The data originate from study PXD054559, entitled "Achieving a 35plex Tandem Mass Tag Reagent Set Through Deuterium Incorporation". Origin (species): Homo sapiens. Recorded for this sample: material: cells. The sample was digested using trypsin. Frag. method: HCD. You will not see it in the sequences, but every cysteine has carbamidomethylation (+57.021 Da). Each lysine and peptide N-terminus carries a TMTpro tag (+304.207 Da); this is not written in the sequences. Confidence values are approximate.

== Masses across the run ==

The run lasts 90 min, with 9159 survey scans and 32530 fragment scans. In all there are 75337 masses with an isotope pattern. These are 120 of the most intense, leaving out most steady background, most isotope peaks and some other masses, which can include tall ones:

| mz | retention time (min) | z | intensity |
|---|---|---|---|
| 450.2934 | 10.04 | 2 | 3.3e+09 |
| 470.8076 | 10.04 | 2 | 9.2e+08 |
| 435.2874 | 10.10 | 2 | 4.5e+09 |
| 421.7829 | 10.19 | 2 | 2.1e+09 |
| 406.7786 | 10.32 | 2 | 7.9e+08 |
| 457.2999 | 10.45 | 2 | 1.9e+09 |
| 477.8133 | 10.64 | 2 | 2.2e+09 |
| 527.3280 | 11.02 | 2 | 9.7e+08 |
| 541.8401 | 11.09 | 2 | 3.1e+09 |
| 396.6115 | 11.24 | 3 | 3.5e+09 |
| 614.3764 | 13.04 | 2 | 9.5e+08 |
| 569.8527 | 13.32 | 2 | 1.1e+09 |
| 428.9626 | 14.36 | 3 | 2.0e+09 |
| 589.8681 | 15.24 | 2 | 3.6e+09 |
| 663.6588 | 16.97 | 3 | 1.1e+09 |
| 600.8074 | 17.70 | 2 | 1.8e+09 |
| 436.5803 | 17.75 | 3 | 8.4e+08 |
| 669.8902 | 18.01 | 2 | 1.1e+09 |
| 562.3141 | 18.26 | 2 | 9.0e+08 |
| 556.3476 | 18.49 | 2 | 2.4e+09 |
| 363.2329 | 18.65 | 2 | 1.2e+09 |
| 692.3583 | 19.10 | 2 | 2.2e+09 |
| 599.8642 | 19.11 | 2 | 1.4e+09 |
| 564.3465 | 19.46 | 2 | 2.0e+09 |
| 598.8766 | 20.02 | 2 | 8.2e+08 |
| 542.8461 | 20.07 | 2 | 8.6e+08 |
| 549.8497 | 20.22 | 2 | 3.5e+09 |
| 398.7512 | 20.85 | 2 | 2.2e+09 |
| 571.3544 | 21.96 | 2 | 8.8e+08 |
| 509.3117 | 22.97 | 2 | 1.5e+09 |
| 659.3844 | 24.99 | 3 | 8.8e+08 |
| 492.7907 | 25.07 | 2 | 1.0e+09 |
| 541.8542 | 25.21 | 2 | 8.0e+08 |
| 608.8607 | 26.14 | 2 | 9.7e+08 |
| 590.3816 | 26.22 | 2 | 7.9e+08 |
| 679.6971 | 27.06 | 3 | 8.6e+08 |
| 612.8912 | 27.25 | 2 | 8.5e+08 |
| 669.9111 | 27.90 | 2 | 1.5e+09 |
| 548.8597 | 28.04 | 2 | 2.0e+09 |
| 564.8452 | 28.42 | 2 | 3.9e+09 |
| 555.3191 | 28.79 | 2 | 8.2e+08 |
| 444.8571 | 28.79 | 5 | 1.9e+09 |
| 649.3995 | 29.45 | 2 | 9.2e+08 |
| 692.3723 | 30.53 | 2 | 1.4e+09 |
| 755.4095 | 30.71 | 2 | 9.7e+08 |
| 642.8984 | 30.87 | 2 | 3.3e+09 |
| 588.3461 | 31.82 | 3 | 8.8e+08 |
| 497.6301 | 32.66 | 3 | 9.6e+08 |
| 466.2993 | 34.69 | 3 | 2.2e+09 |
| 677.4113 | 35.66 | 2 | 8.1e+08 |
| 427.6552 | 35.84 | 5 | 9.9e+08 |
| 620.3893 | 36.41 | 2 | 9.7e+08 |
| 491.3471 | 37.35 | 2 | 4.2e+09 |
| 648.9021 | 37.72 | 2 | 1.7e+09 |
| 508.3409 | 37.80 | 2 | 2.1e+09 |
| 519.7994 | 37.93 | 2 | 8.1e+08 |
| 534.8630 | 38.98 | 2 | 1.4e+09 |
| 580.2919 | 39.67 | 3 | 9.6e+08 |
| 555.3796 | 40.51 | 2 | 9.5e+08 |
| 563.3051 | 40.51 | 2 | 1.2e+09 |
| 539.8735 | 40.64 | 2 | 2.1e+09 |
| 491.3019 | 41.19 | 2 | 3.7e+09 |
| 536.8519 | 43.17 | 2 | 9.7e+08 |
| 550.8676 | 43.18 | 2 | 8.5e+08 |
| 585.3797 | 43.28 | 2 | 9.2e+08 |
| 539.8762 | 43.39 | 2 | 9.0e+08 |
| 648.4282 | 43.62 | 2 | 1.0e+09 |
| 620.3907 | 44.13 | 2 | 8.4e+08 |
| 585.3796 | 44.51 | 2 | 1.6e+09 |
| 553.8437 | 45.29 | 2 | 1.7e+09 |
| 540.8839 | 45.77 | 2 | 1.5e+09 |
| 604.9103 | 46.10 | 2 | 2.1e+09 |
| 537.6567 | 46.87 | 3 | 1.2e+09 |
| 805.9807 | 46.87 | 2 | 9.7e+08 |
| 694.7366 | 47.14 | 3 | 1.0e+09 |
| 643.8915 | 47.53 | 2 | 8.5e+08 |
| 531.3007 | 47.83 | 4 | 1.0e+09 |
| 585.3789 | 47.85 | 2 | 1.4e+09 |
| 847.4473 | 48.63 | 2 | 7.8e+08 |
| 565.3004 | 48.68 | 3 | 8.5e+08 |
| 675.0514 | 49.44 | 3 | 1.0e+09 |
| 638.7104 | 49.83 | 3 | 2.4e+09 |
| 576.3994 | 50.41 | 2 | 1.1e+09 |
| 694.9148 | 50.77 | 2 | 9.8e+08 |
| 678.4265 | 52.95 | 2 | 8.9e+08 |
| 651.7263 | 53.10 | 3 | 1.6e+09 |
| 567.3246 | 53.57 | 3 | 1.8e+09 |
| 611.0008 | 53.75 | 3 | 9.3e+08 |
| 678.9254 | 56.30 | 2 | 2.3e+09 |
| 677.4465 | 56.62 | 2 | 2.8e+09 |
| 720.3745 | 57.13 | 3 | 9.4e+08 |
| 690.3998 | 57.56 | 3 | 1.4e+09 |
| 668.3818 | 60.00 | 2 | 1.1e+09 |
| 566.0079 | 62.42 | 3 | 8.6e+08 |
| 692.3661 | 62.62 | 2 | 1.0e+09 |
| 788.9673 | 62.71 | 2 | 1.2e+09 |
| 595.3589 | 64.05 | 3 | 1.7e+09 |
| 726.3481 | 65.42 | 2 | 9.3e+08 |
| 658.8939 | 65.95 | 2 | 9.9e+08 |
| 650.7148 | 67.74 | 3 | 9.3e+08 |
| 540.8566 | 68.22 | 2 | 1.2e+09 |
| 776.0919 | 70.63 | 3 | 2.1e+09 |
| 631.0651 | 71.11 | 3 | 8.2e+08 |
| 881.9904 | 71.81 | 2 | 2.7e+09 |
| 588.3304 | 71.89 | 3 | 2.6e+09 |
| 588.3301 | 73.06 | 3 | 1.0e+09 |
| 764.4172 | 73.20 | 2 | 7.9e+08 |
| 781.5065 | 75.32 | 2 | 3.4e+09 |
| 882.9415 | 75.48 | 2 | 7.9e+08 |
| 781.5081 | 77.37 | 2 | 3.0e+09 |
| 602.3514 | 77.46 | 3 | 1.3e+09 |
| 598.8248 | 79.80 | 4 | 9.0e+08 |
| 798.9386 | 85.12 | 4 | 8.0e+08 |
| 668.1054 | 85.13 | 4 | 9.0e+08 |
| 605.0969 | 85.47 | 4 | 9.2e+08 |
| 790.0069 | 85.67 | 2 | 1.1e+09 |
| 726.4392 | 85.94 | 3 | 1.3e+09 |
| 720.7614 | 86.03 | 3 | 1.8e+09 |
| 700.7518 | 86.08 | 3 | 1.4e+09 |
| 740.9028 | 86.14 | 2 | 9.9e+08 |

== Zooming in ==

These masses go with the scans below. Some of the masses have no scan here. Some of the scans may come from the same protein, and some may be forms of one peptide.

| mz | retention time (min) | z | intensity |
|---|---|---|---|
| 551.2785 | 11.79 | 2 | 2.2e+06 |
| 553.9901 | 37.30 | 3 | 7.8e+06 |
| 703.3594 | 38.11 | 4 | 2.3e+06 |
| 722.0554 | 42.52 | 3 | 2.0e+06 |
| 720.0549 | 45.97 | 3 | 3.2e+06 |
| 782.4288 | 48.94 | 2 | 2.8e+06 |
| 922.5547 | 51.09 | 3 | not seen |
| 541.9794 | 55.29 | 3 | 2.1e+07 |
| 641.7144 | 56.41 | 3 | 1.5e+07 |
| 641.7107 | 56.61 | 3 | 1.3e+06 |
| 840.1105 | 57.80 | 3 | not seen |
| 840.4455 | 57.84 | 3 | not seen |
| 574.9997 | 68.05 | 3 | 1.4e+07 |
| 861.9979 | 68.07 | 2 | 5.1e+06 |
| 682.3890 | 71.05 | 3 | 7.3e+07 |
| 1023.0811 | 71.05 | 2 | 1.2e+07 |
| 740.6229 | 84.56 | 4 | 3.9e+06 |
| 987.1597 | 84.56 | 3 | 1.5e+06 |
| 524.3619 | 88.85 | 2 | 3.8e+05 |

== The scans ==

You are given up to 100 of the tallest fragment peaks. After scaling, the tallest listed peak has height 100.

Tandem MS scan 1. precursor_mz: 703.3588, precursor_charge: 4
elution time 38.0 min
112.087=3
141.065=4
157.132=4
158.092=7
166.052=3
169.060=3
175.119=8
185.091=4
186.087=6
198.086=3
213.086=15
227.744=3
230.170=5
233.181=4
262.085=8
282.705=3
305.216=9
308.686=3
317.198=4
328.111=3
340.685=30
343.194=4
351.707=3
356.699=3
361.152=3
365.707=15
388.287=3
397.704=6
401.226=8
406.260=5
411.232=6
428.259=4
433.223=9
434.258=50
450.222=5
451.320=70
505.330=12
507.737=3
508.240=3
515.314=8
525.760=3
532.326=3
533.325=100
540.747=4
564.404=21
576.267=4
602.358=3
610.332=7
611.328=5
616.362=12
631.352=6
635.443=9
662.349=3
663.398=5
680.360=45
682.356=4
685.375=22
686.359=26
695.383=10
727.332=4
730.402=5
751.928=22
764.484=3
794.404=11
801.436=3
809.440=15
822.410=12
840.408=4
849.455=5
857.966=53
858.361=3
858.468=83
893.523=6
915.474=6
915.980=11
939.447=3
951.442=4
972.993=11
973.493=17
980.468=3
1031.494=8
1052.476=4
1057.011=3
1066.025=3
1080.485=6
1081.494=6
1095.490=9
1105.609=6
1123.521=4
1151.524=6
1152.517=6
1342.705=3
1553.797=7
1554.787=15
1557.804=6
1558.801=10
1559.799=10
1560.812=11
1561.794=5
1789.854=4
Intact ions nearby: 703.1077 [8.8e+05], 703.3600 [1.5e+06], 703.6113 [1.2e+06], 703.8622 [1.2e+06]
Peptide: EVM[Oxidation]NADDPDLQRPDEEAIK picked at isotope +1
Estimated confidence: 0.99
Assignments: 112.087 [imm. R-NH3], 158.092 [int. NA-CO], 185.091 [int. DP-CO], 186.087 [int. NA], 213.086 [int. DP], 262.085 [int. M[Oxidation]N], 282.705 [y2^2], 305.216 [whole tag], 328.111 [int. DDP], 361.152 [int. VM[Oxidation]N], 406.260 [a1], 434.258 [b1], 451.320 [y1], 505.330 [a2], 515.314 [b2-H2O], 533.325 [b2], 564.404 [y2], 610.332 [int. PDLQR], 616.362 [b3-CH4SO], 631.352 [y8^2], 635.443 [y3], 662.349 [b3-H2O], 680.360 [b3], 695.383 [y9^2], 730.402 [b4-CH4SO], 751.928 [y10^2], 764.484 [y4], 794.404 [b4], 801.436 [b5-CH4SO], 809.440 [y11^2], 849.455 [y12-NH3^2], 857.966 [y12^2], 858.468 [y12^2 isotope], 893.523 [y5], 915.474 [y13^2], 915.980 [y13^2 isotope], 972.993 [y14^2], 973.493 [y14^2 isotope], 980.468 [b6], 1031.494 [b7-CH4SO], 1057.011 [y16-NH3^2], 1095.490 [b7], 1105.609 [y7], 1123.521 [b17^2]

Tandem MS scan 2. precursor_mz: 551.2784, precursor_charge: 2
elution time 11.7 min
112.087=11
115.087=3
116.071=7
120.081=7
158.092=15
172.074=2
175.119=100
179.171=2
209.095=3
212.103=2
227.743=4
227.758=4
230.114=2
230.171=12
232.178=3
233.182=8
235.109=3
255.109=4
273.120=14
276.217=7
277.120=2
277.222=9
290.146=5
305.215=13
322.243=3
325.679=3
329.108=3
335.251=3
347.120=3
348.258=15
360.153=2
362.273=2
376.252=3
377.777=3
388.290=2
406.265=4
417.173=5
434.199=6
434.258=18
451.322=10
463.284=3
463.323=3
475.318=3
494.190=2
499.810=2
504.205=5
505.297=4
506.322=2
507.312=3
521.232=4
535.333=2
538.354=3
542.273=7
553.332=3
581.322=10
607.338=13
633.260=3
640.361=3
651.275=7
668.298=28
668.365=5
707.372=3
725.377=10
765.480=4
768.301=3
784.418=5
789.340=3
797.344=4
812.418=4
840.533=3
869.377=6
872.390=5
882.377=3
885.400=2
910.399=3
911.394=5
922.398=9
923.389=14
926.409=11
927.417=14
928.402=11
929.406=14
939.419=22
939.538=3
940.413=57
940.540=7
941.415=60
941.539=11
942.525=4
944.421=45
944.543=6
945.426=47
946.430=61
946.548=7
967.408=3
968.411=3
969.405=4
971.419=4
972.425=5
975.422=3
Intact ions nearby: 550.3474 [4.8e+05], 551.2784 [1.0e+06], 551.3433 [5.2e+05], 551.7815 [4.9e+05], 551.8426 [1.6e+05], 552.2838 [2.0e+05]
Peptide: EFSGSDR
Estimated confidence: 0.99
Assignments: 112.087 [imm. R-NH3], 120.081 [imm. F], 158.092 [y1-NH3], 175.119 [y1], 273.120 [y2-NH3], 290.146 [y2], 305.215 [whole tag], 347.120 [int. SGSD], 360.153 [y3-NH3], 406.265 [a1], 417.173 [y4-NH3], 434.199 [y4], 434.258 [b1], 504.205 [y5-NH3], 521.232 [y5], 542.273 [p-H2O^2], 553.332 [a2], 581.322 [b2], 640.361 [a3], 651.275 [y6-NH3], 668.298 [y6], 668.365 [b3], 707.372 [b4-H2O], 725.377 [b4], 784.418 [a5], 812.418 [b5]

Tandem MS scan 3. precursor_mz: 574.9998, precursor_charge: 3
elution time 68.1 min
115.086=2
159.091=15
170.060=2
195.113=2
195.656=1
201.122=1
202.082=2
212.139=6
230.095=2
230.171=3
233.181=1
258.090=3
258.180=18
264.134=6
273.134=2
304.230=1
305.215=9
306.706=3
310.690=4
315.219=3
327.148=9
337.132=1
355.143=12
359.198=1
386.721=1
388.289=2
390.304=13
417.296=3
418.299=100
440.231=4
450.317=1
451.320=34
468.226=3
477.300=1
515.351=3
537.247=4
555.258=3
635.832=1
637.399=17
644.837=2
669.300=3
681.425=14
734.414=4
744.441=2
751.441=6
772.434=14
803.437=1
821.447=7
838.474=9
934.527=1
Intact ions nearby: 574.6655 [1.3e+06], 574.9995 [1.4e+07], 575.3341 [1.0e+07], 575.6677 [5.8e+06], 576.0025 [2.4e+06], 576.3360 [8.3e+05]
Peptide: IPPCISNWK
Estimated confidence: 0.99
Assignments: 159.091 [imm. W], 195.113 [int. PP], 201.122 [int. IS], 202.082 [int. SN], 230.095 [int. PC-CO], 258.090 [int. PC], 305.215 [whole tag], 310.690 [y2-NH3^2], 355.143 [int. PPC], 390.304 [a1], 418.299 [b1], 451.320 [y1], 468.226 [int. PPCI], 515.351 [b2], 555.258 [int. PPCIS], 637.399 [y2], 644.837 [y8-NH3^2], 669.300 [int. PPCISN], 734.414 [y3-NH3], 744.441 [a4], 751.441 [y3], 772.434 [b4], 821.447 [y4-NH3], 838.474 [y4], 934.527 [y5-NH3]

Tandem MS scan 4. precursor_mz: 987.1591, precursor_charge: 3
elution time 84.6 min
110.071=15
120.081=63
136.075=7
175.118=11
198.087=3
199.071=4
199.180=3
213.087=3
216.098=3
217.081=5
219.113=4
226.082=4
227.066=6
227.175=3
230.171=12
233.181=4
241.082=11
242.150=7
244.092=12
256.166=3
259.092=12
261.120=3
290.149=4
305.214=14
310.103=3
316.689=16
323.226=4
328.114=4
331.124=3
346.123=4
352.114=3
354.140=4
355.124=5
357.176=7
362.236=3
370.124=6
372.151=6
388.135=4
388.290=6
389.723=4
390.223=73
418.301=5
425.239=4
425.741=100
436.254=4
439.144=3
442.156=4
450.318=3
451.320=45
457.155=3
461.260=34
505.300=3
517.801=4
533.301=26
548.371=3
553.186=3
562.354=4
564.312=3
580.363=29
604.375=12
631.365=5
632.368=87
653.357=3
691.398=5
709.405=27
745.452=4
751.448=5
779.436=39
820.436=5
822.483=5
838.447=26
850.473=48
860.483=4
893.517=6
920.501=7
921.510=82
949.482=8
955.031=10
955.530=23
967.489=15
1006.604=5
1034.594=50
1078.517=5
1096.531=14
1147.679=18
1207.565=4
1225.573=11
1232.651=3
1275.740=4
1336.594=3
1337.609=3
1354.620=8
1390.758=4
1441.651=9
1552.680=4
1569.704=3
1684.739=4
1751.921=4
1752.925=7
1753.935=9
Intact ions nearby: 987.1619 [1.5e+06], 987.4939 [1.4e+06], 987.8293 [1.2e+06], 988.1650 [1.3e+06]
Peptide: GGNVFAALIQDQSEEEEEEEK
Estimated confidence: 0.99
Assignments: 120.081 [imm. F], 198.087 [int. QS-H2O], 199.071 [int. SE-H2O], 199.180 [int. LI-CO], 216.098 [int. QS], 217.081 [int. SE], 219.113 [int. FA], 227.175 [int. LI], 241.082 [int. EE-H2O], 242.150 [int. IQ], 244.092 [int. QD], 256.166 [int. AAL], 259.092 [int. EE], 290.149 [int. FAA], 305.214 [whole tag], 328.114 [int. SEE-H2O], 331.124 [int. DQS], 346.123 [int. SEE], 357.176 [int. IQD], 362.236 [b1], 370.124 [int. EEE-H2O], 372.151 [int. QDQ], 388.135 [int. EEE], 451.320 [y1], 505.300 [a3], 533.301 [b3], 562.354 [y2-H2O], 580.363 [y2], 604.375 [a4], 632.368 [b4], 691.398 [y3-H2O], 709.405 [y3], 779.436 [b5], 820.436 [y4-H2O], 822.483 [a6], 838.447 [y4], 850.473 [b6], 893.517 [a7], 921.510 [b7], 949.482 [y5-H2O], 967.489 [y5], 1006.604 [a8], 1034.594 [b8], 1078.517 [y6-H2O], 1096.531 [y6], 1147.679 [b9], 1207.565 [y7-H2O], 1225.573 [y7], 1275.740 [b10], 1354.620 [y8], 1390.758 [b11], 1441.651 [y9], 1552.680 [y10-NH3], 1569.704 [y10], 1684.739 [y11]

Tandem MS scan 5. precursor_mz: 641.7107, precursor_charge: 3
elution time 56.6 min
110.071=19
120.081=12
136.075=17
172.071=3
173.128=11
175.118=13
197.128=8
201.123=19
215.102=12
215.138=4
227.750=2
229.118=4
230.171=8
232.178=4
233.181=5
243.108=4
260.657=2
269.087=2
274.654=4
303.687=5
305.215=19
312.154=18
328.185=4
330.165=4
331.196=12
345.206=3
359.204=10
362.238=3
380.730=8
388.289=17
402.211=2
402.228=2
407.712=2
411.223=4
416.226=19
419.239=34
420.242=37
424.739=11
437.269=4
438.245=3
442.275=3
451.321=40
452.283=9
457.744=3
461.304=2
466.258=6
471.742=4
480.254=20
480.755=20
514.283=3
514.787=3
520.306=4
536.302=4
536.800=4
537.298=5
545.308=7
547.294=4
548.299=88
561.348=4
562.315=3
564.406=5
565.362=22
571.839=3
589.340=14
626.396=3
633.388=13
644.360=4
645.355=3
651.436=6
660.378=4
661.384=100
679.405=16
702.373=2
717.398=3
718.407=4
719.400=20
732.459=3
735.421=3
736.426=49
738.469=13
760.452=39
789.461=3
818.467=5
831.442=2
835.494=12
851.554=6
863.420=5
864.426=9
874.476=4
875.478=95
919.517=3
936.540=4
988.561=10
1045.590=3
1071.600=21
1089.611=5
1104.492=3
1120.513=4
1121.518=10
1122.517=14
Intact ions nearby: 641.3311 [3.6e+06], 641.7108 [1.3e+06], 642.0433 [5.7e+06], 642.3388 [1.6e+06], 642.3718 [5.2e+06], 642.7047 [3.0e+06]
Peptide: FHQNQLLSSLK
Estimated confidence: 0.90
Assignments: 110.071 [imm. H], 120.081 [imm. F], 305.215 [whole tag], 359.204 [b3^2], 407.712 [b4-NH3^2], 416.226 [b4^2], 451.321 [y1], 452.283 [b1], 471.742 [b5-NH3^2], 480.254 [b5^2], 480.755 [b5^2 isotope], 536.800 [b6^2], 537.298 [b6^2 isotope], 561.348 [a2], 564.406 [y2], 589.340 [b2], 651.436 [y3], 717.398 [b3], 736.426 [y10^2], 738.469 [y4], 831.442 [b4], 851.554 [y5]

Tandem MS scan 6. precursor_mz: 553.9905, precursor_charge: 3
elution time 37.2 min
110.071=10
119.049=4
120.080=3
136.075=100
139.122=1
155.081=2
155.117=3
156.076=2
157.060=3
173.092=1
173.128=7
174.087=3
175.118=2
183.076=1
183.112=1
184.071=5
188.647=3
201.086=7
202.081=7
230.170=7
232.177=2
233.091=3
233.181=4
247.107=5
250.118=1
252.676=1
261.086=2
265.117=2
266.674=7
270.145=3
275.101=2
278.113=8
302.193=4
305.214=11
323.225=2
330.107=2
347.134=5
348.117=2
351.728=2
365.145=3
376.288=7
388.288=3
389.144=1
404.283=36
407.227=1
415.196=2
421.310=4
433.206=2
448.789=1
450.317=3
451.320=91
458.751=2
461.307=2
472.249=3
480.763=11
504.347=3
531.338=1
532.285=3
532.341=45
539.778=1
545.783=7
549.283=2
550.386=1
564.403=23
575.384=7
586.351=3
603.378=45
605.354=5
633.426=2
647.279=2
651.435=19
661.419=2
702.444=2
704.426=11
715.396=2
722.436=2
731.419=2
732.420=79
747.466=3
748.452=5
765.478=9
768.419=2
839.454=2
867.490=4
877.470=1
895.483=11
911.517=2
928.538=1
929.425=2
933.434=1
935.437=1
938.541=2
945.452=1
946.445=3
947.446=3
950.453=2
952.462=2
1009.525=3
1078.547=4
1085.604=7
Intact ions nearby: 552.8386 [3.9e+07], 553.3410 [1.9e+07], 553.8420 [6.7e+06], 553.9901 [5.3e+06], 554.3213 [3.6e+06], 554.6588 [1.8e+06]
Peptide: VQAEYNSIK
Estimated confidence: 0.99
Assignments: 136.075 [imm. Y], 173.092 [int. AE-CO], 174.087 [int. NS-CO], 183.076 [int. AE-H2O], 184.071 [int. NS-H2O], 201.086 [int. AE], 202.081 [int. NS], 250.118 [int. YN-CO], 278.113 [int. YN], 305.214 [whole tag], 347.134 [int. YNS-H2O], 365.145 [int. YNS], 376.288 [a1], 404.283 [b1], 451.320 [y1], 504.347 [a2], 532.341 [b2], 564.403 [y2], 575.384 [a3], 586.351 [b3-NH3], 603.378 [b3], 633.426 [y3-H2O], 651.435 [y3], 704.426 [a4], 715.396 [b4-NH3], 732.420 [b4], 747.466 [y4-H2O], 748.452 [y4-NH3], 765.478 [y4], 867.490 [a5], 877.470 [b5-H2O], 895.483 [b5], 911.517 [y5-NH3], 928.538 [y5], 1009.525 [b6], 1078.547 [b7-H2O]

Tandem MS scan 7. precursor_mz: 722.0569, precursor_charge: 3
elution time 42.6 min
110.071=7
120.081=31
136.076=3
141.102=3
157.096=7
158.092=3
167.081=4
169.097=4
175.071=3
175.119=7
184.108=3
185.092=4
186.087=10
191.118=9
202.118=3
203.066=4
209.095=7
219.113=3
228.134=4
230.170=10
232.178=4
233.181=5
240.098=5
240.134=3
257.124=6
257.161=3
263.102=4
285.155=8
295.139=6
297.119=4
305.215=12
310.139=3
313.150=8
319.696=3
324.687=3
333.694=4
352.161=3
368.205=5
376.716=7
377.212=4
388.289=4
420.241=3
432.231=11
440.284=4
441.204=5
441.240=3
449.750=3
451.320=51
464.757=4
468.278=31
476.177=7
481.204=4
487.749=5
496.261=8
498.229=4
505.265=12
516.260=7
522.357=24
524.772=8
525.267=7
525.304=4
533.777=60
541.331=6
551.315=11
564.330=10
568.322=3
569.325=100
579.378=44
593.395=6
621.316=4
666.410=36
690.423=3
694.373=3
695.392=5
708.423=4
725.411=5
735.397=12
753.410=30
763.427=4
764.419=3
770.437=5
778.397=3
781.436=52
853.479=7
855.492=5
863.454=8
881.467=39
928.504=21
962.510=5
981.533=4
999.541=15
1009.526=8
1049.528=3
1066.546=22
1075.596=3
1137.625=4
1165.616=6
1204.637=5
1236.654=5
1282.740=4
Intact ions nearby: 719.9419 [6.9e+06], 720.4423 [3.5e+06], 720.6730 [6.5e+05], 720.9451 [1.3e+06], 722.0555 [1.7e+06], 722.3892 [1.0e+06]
Peptide: YTPSQQGVAFN[Deamidated]SGAK
Estimated confidence: 0.99
Assignments: 120.081 [imm. F], 136.076 [imm. Y], 157.096 [int. GV], 158.092 [int. QG-CO], 167.081 [int. PS-H2O], 175.071 [int. N[Deamidated]S-CO], 185.092 [int. PS], 186.087 [int. QG], 191.118 [int. AF-CO], 203.066 [int. N[Deamidated]S], 219.113 [int. AF], 228.134 [int. GVA], 257.124 [int. QQ], 263.102 [int. FN[Deamidated]], 285.155 [int. QGV], 295.139 [int. PSQ-H2O], 305.215 [whole tag], 313.150 [int. PSQ], 440.284 [a1], 451.320 [y1], 464.757 [y6^2], 468.278 [b1], 498.229 [int. PSQQG], 522.357 [y2], 541.331 [a2], 551.315 [b2-H2O], 569.325 [b2], 579.378 [y3], 666.410 [y4], 725.411 [a4], 735.397 [b4-H2O], 753.410 [b4], 763.427 [y5-H2O], 781.436 [y5], 853.479 [a5], 863.454 [b5-H2O], 881.467 [b5], 928.504 [y6], 981.533 [y7-H2O], 999.541 [y7], 1009.526 [b6], 1049.528 [b7-NH3], 1066.546 [b7], 1137.625 [y9-H2O], 1165.616 [b8], 1236.654 [b9]

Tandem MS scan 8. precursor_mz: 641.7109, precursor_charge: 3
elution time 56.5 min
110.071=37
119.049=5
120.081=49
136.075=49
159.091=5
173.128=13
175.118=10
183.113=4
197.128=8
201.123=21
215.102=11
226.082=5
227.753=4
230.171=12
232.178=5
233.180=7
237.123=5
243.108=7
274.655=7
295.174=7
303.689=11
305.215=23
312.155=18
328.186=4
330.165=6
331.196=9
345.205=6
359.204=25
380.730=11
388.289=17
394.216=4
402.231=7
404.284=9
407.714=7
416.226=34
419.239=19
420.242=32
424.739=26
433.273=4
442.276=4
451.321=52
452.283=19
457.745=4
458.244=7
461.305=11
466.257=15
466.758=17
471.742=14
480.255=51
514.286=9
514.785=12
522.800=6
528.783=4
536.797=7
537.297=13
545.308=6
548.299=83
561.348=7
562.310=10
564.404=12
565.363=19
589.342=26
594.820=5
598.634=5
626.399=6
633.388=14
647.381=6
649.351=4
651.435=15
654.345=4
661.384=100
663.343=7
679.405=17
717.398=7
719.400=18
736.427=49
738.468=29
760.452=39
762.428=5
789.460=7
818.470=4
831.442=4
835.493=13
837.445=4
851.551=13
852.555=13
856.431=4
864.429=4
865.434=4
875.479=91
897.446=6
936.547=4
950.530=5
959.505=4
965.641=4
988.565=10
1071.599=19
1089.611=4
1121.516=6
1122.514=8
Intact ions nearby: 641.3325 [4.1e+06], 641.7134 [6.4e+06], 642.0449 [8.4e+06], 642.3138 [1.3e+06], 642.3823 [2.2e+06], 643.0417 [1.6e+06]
The same precursor as scan 5 and at about the same time. Shared peaks include that scan's b5^2, b6^2, y1, y2, y3, y4, y5 and y10^2.
Peptide: FHQNQLLSSLK
Estimated confidence: 0.90
Assignments: 110.071 [imm. H], 120.081 [imm. F], 295.174 [b2^2], 305.215 [whole tag], 359.204 [b3^2], 407.714 [b4-NH3^2], 416.226 [b4^2], 451.321 [y1], 452.283 [b1], 471.742 [b5-NH3^2], 480.255 [b5^2], 536.797 [b6^2], 561.348 [a2], 564.404 [y2], 589.342 [b2], 651.435 [y3], 717.398 [b3], 736.427 [y10^2], 738.468 [y4], 831.442 [b4], 851.551 [y5], 852.555 [y5 isotope], 959.505 [b5]

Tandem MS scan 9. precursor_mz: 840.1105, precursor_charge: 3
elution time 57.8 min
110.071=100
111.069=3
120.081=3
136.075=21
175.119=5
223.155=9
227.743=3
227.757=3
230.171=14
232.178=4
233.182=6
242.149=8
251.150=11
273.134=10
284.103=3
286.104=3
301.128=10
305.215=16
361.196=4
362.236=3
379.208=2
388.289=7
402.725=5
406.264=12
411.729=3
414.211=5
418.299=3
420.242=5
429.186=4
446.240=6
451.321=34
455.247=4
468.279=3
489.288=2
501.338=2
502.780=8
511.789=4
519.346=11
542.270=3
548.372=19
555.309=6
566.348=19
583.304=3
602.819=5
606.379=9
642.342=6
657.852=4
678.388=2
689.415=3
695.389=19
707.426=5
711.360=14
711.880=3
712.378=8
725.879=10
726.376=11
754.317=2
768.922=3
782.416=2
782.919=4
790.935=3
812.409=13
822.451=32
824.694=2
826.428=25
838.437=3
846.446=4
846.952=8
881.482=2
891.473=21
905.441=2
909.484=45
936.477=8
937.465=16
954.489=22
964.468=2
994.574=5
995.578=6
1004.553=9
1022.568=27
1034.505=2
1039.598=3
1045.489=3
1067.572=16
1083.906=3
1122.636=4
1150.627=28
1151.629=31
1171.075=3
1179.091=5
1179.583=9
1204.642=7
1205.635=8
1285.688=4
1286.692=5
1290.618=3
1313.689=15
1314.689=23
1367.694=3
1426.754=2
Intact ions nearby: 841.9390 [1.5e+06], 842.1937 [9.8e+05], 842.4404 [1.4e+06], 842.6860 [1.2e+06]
Peptide: TLSTDSIQYHLQMEDK picked at isotope +1
Estimated confidence: 0.90
Assignments: 110.071 [imm. H], 136.075 [imm. Y], 223.155 [int. HL-CO], 242.149 [int. IQ], 251.150 [int. HL], 273.134 [int. YH-CO], 301.128 [int. YH], 305.215 [whole tag], 379.208 [int. HLQ], 406.264 [b1], 414.211 [int. YHL], 429.186 [int. QYH], 451.321 [y1], 501.338 [b2-H2O], 519.346 [b2], 542.270 [int. IQYH], 566.348 [y2], 602.819 [y7^2], 606.379 [b3], 689.415 [b4-H2O], 695.389 [y3], 707.426 [b4], 725.879 [b10^2], 726.376 [b10^2 isotope], 782.416 [b11^2], 782.919 [b11^2 isotope], 822.451 [b5], 826.428 [y4], 846.446 [b12^2], 846.952 [b12^2 isotope], 891.473 [b6-H2O], 909.484 [b6], 936.477 [y5-H2O], 937.465 [y5-NH3], 954.489 [y5], 994.574 [a7], 995.578 [a7 isotope], 1004.553 [b7-H2O], 1022.568 [b7], 1067.572 [y6], 1122.636 [a8], 1150.627 [b8], 1151.629 [b8 isotope], 1285.688 [a9], 1286.692 [a9 isotope], 1313.689 [b9], 1314.689 [b9 isotope], 1367.694 [y8]

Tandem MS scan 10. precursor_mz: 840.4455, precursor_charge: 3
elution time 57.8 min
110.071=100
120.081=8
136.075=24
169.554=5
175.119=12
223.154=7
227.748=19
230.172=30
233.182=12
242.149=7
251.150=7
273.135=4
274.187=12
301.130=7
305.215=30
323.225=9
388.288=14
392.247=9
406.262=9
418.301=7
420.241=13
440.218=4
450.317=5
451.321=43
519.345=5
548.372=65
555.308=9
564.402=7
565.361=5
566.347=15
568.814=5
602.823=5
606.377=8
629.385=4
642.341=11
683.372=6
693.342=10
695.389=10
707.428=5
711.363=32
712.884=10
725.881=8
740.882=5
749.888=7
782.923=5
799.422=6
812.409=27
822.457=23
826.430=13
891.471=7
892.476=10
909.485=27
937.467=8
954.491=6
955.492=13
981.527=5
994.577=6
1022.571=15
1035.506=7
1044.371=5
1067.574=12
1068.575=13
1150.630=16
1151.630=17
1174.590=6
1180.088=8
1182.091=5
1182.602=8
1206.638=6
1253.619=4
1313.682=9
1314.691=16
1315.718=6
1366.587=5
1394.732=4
Peptide: TLSTDSIQYHLQMEDK picked at isotope +2
Estimated confidence: 0.99
Assignments: 110.071 [imm. H], 136.075 [imm. Y], 305.215 [whole tag], 406.262 [b1], 451.321 [y1], 519.345 [b2], 566.347 [y2], 602.823 [y7^2], 606.377 [b3], 695.389 [y3], 707.428 [b4], 725.881 [b10^2], 822.457 [b5], 826.430 [y4], 891.471 [b6-H2O], 892.476 [b6-H2O isotope], 909.485 [b6], 937.467 [y5-NH3], 954.491 [y5], 955.492 [y5 isotope], 994.577 [a7], 1022.571 [b7], 1067.574 [y6], 1068.575 [y6 isotope], 1150.630 [b8], 1151.630 [b8 isotope], 1313.682 [b9], 1314.691 [b9 isotope]

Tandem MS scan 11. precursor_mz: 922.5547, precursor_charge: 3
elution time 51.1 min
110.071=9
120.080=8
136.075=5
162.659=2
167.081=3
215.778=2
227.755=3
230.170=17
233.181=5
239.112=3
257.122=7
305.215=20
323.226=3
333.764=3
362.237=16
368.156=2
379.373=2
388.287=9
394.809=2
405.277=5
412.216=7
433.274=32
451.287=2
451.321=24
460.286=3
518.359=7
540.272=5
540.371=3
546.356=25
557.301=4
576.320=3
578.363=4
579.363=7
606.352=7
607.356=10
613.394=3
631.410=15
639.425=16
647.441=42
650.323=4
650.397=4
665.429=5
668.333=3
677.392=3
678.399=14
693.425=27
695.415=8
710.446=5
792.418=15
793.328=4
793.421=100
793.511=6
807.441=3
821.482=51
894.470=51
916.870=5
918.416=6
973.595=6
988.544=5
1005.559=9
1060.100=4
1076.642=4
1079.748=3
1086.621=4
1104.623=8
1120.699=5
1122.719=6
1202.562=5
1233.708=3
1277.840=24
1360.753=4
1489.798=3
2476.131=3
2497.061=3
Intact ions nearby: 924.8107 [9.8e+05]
Peptide: QIFQPSVQQQPTKPVK
Estimated confidence: 0.99
Assignments: 120.080 [imm. F], 257.122 [int. QQ], 305.215 [whole tag], 405.277 [a1], 412.216 [int. QPSV], 433.274 [b1], 451.321 [y1], 518.359 [a2], 540.371 [y4^2], 546.356 [b2], 631.410 [int. PTK], 639.425 [y6^2], 647.441 [y3], 665.429 [a3], 668.333 [int. PSVQQQ], 693.425 [b3], 821.482 [b4], 916.870 [p-NH3^3], 988.544 [b6-NH3], 1005.559 [b6], 1060.100 [b13^2], 1076.642 [a7], 1079.748 [y4], 1086.621 [b7-H2O], 1104.623 [b7], 1277.840 [y6], 1360.753 [b9]

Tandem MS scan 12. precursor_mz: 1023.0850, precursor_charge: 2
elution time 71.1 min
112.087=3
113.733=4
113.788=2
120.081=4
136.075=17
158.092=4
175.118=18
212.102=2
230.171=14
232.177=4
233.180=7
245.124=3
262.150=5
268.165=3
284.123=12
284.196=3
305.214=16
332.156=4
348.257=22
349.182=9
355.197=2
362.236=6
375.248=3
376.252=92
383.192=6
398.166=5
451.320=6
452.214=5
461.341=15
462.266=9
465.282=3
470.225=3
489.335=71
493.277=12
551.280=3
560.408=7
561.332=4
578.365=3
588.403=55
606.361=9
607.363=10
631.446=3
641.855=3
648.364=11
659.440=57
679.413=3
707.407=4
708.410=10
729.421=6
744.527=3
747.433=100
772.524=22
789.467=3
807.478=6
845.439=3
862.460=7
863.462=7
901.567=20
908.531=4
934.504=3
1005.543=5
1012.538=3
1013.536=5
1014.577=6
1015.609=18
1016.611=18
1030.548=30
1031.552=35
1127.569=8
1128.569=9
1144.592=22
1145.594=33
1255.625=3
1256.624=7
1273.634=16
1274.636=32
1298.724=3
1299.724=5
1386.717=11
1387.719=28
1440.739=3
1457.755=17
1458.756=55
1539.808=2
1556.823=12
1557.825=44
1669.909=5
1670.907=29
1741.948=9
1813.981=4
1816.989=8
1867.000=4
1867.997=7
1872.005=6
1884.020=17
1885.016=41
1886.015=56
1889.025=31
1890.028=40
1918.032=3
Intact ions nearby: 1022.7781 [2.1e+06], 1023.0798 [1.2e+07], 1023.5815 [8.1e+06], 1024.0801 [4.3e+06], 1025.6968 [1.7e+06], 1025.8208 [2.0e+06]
Peptide: AIVAIENPADVSVISSR
Estimated confidence: 0.99
Assignments: 112.087 [imm. R-NH3], 158.092 [y1-NH3], 175.118 [y1], 212.102 [int. NP], 245.124 [y2-NH3], 262.150 [y2], 284.123 [int. PAD], 284.196 [int. IVA], 305.214 [whole tag], 332.156 [y3-NH3], 348.257 [a1], 349.182 [y3], 376.252 [b1], 383.192 [int. PADV], 398.166 [int. NPAD], 461.341 [a2], 462.266 [y4], 470.225 [int. PADVS], 489.335 [b2], 560.408 [a3], 561.332 [y5], 588.403 [b3], 631.446 [a4], 648.364 [y6], 659.440 [b4], 729.421 [y7-H2O], 744.527 [a5], 747.433 [y7], 772.524 [b5], 845.439 [y8-NH3], 862.460 [y8], 863.462 [y8 isotope], 901.567 [b6], 1012.538 [y10-H2O], 1015.609 [b7], 1016.611 [b7 isotope], 1030.548 [y10], 1031.552 [y10 isotope], 1127.569 [y11-NH3], 1128.569 [y11-NH3 isotope], 1144.592 [y11], 1255.625 [y12-H2O], 1273.634 [y12], 1298.724 [b10], 1386.717 [y13], 1440.739 [y14-NH3], 1457.755 [y14], 1539.808 [y15-NH3], 1556.823 [y15], 1669.909 [y16]

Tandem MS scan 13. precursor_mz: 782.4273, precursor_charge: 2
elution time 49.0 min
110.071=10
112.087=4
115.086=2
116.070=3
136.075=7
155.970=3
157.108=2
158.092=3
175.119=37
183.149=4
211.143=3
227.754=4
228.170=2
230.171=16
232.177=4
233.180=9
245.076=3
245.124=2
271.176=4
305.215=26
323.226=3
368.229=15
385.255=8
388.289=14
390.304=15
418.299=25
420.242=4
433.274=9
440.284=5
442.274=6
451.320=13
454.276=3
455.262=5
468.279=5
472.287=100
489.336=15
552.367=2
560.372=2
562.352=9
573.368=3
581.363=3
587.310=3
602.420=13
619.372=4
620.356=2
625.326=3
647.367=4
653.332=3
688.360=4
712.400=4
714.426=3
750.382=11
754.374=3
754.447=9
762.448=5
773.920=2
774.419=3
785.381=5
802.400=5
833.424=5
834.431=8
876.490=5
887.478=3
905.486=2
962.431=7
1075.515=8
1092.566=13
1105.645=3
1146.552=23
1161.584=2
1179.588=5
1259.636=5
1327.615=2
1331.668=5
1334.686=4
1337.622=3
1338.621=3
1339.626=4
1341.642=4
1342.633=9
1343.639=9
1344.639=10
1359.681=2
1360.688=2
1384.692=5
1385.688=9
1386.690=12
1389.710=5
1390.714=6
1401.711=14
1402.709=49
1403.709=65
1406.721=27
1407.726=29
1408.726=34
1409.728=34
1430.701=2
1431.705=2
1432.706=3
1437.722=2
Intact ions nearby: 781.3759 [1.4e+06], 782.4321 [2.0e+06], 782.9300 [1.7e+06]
Peptide: IALCNTDSPLR
Estimated confidence: 0.99
Assignments: 112.087 [imm. R-NH3], 157.108 [y1-H2O], 158.092 [y1-NH3], 175.119 [y1], 271.176 [y2-NH3], 305.215 [whole tag], 368.229 [y3-NH3], 385.255 [y3], 390.304 [a1], 418.299 [b1], 454.276 [y4-H2O], 455.262 [y4-NH3], 472.287 [y4], 489.336 [b2], 587.310 [y5], 602.420 [b3], 688.360 [y6], 762.448 [b4], 773.920 [p-NH3^2], 774.419 [p-NH3^2 isotope], 785.381 [y7-NH3], 802.400 [y7], 876.490 [b5], 962.431 [y8], 1075.515 [y9], 1092.566 [b7], 1146.552 [y10], 1161.584 [b8-H2O], 1179.588 [b8], 1259.636 [b9-NH3]

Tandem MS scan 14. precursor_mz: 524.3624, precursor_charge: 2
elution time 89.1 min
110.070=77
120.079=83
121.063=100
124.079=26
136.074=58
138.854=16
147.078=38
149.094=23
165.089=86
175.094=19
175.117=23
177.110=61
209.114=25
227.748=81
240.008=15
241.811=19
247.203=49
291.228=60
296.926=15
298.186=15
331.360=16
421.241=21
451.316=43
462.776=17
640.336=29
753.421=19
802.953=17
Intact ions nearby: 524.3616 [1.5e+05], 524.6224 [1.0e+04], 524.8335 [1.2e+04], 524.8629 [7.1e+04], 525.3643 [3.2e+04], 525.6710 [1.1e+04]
Peptide: unknown

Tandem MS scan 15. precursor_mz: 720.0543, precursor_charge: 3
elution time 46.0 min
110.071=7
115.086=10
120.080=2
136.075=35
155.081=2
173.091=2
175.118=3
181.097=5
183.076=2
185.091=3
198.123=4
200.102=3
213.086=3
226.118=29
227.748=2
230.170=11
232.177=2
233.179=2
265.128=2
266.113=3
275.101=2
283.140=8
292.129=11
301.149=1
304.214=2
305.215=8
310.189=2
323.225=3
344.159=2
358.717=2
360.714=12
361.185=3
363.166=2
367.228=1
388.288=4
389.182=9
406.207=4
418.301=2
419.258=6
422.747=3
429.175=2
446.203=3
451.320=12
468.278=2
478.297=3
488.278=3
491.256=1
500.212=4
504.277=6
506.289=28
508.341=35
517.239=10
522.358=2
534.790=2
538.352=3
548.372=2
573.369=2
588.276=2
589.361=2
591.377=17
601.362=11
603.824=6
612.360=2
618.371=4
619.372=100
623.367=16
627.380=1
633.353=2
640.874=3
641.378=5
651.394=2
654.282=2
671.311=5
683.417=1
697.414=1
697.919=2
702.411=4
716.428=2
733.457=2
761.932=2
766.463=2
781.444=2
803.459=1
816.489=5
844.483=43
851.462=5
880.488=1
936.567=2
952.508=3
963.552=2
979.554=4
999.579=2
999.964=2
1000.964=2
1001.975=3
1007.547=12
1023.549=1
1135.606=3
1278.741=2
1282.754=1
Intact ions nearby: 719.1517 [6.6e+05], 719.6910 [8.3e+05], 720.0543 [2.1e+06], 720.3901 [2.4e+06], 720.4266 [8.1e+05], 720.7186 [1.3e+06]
Peptide: NSLPQYQATMPDGK
Estimated confidence: 0.99
Assignments: 136.075 [imm. Y], 155.081 [int. AT-H2O], 173.091 [int. AT], 185.091 [int. PD-CO], 198.123 [int. PQ-CO], 200.102 [int. QA], 213.086 [int. PD], 226.118 [int. PQ], 283.140 [int. QAT-H2O], 292.129 [int. QY], 301.149 [int. QAT], 305.215 [whole tag], 360.714 [y4^2], 363.166 [int. YQA], 389.182 [int. PQY], 419.258 [b1], 451.320 [y1], 478.297 [a2], 488.278 [b2-H2O], 506.289 [b2], 508.341 [y2], 517.239 [int. PQYQ], 588.276 [int. PQYQA], 591.377 [a3], 601.362 [b3-H2O], 619.372 [b3], 623.367 [y3], 702.411 [y4-H2O], 716.428 [b4], 816.489 [a5], 844.483 [b5], 851.462 [y5], 952.508 [y6], 979.554 [a6], 1007.547 [b6], 1023.549 [y7], 1135.606 [b7]

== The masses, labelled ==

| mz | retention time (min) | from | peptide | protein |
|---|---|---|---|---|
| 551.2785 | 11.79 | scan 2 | EFSGSDR | SNW1 (or a close relative) |
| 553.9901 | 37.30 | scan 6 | VQAEYNSIK | FNDC3A |
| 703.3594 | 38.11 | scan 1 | EVM[Oxidation]NADDPDLQRPDEEAIK picked at isotope +1 | SNW1 |
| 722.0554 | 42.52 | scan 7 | YTPSQQGVAFN[Deamidated]SGAK | SNW1 |
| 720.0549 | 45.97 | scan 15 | NSLPQYQATMPDGK | ZMYM2 |
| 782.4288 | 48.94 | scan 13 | IALCNTDSPLR | RPSA (or a close relative) |
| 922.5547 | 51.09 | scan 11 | QIFQPSVQQQPTKPVK | ZMYM2 |
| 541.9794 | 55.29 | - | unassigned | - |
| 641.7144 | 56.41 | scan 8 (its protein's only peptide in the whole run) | FHQNQLLSSLK | ZFP36L1 (rests on one peptide) |
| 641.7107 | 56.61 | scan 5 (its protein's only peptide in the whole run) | FHQNQLLSSLK | ZFP36L1 (rests on one peptide) |
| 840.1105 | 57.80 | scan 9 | TLSTDSIQYHLQMEDK picked at isotope +1 | FNDC3A |
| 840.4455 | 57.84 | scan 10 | TLSTDSIQYHLQMEDK picked at isotope +2 | FNDC3A |
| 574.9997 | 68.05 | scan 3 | IPPCISNWK | SNW1 |
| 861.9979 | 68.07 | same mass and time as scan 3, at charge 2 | IPPCISNWK | SNW1 |
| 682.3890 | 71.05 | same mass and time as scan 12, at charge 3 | AIVAIENPADVSVISSR | RPSA (or a close relative) |
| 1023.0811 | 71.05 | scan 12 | AIVAIENPADVSVISSR | RPSA (or a close relative) |
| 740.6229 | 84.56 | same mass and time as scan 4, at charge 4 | GGNVFAALIQDQSEEEEEEEK | ABCF1 |
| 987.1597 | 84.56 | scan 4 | GGNVFAALIQDQSEEEEEEEK | ABCF1 |
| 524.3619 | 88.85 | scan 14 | unassigned | - |

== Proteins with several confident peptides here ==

- Scans 1, 2, 3 and 7: 4 peptides of SNW domain-containing protein 1 (SNW1, Q13573). These scans cover residues 123-141, 179-193, 247-255 and 477-483 of its 536 residues. 1 of the peptides could also come from a close relative.
- Scans 6, 9 and 10: 2 peptides of Fibronectin type-III domain-containing protein 3A (FNDC3A, Q9Y2H6). These scans cover residues 347-355 and 978-993 of its 1198 residues.
- Scans 11 and 15: 2 peptides of Zinc finger MYM-type protein 2 (ZMYM2, Q9UBW7). These scans cover residues 313-328 and 590-603 of its 1377 residues.
- Scans 12 and 13: 2 peptides of Small ribosomal subunit protein uS2 (RPSA, P08865). These scans cover residues 64-80 and 145-155 of its 295 residues. Each could also come from a close relative.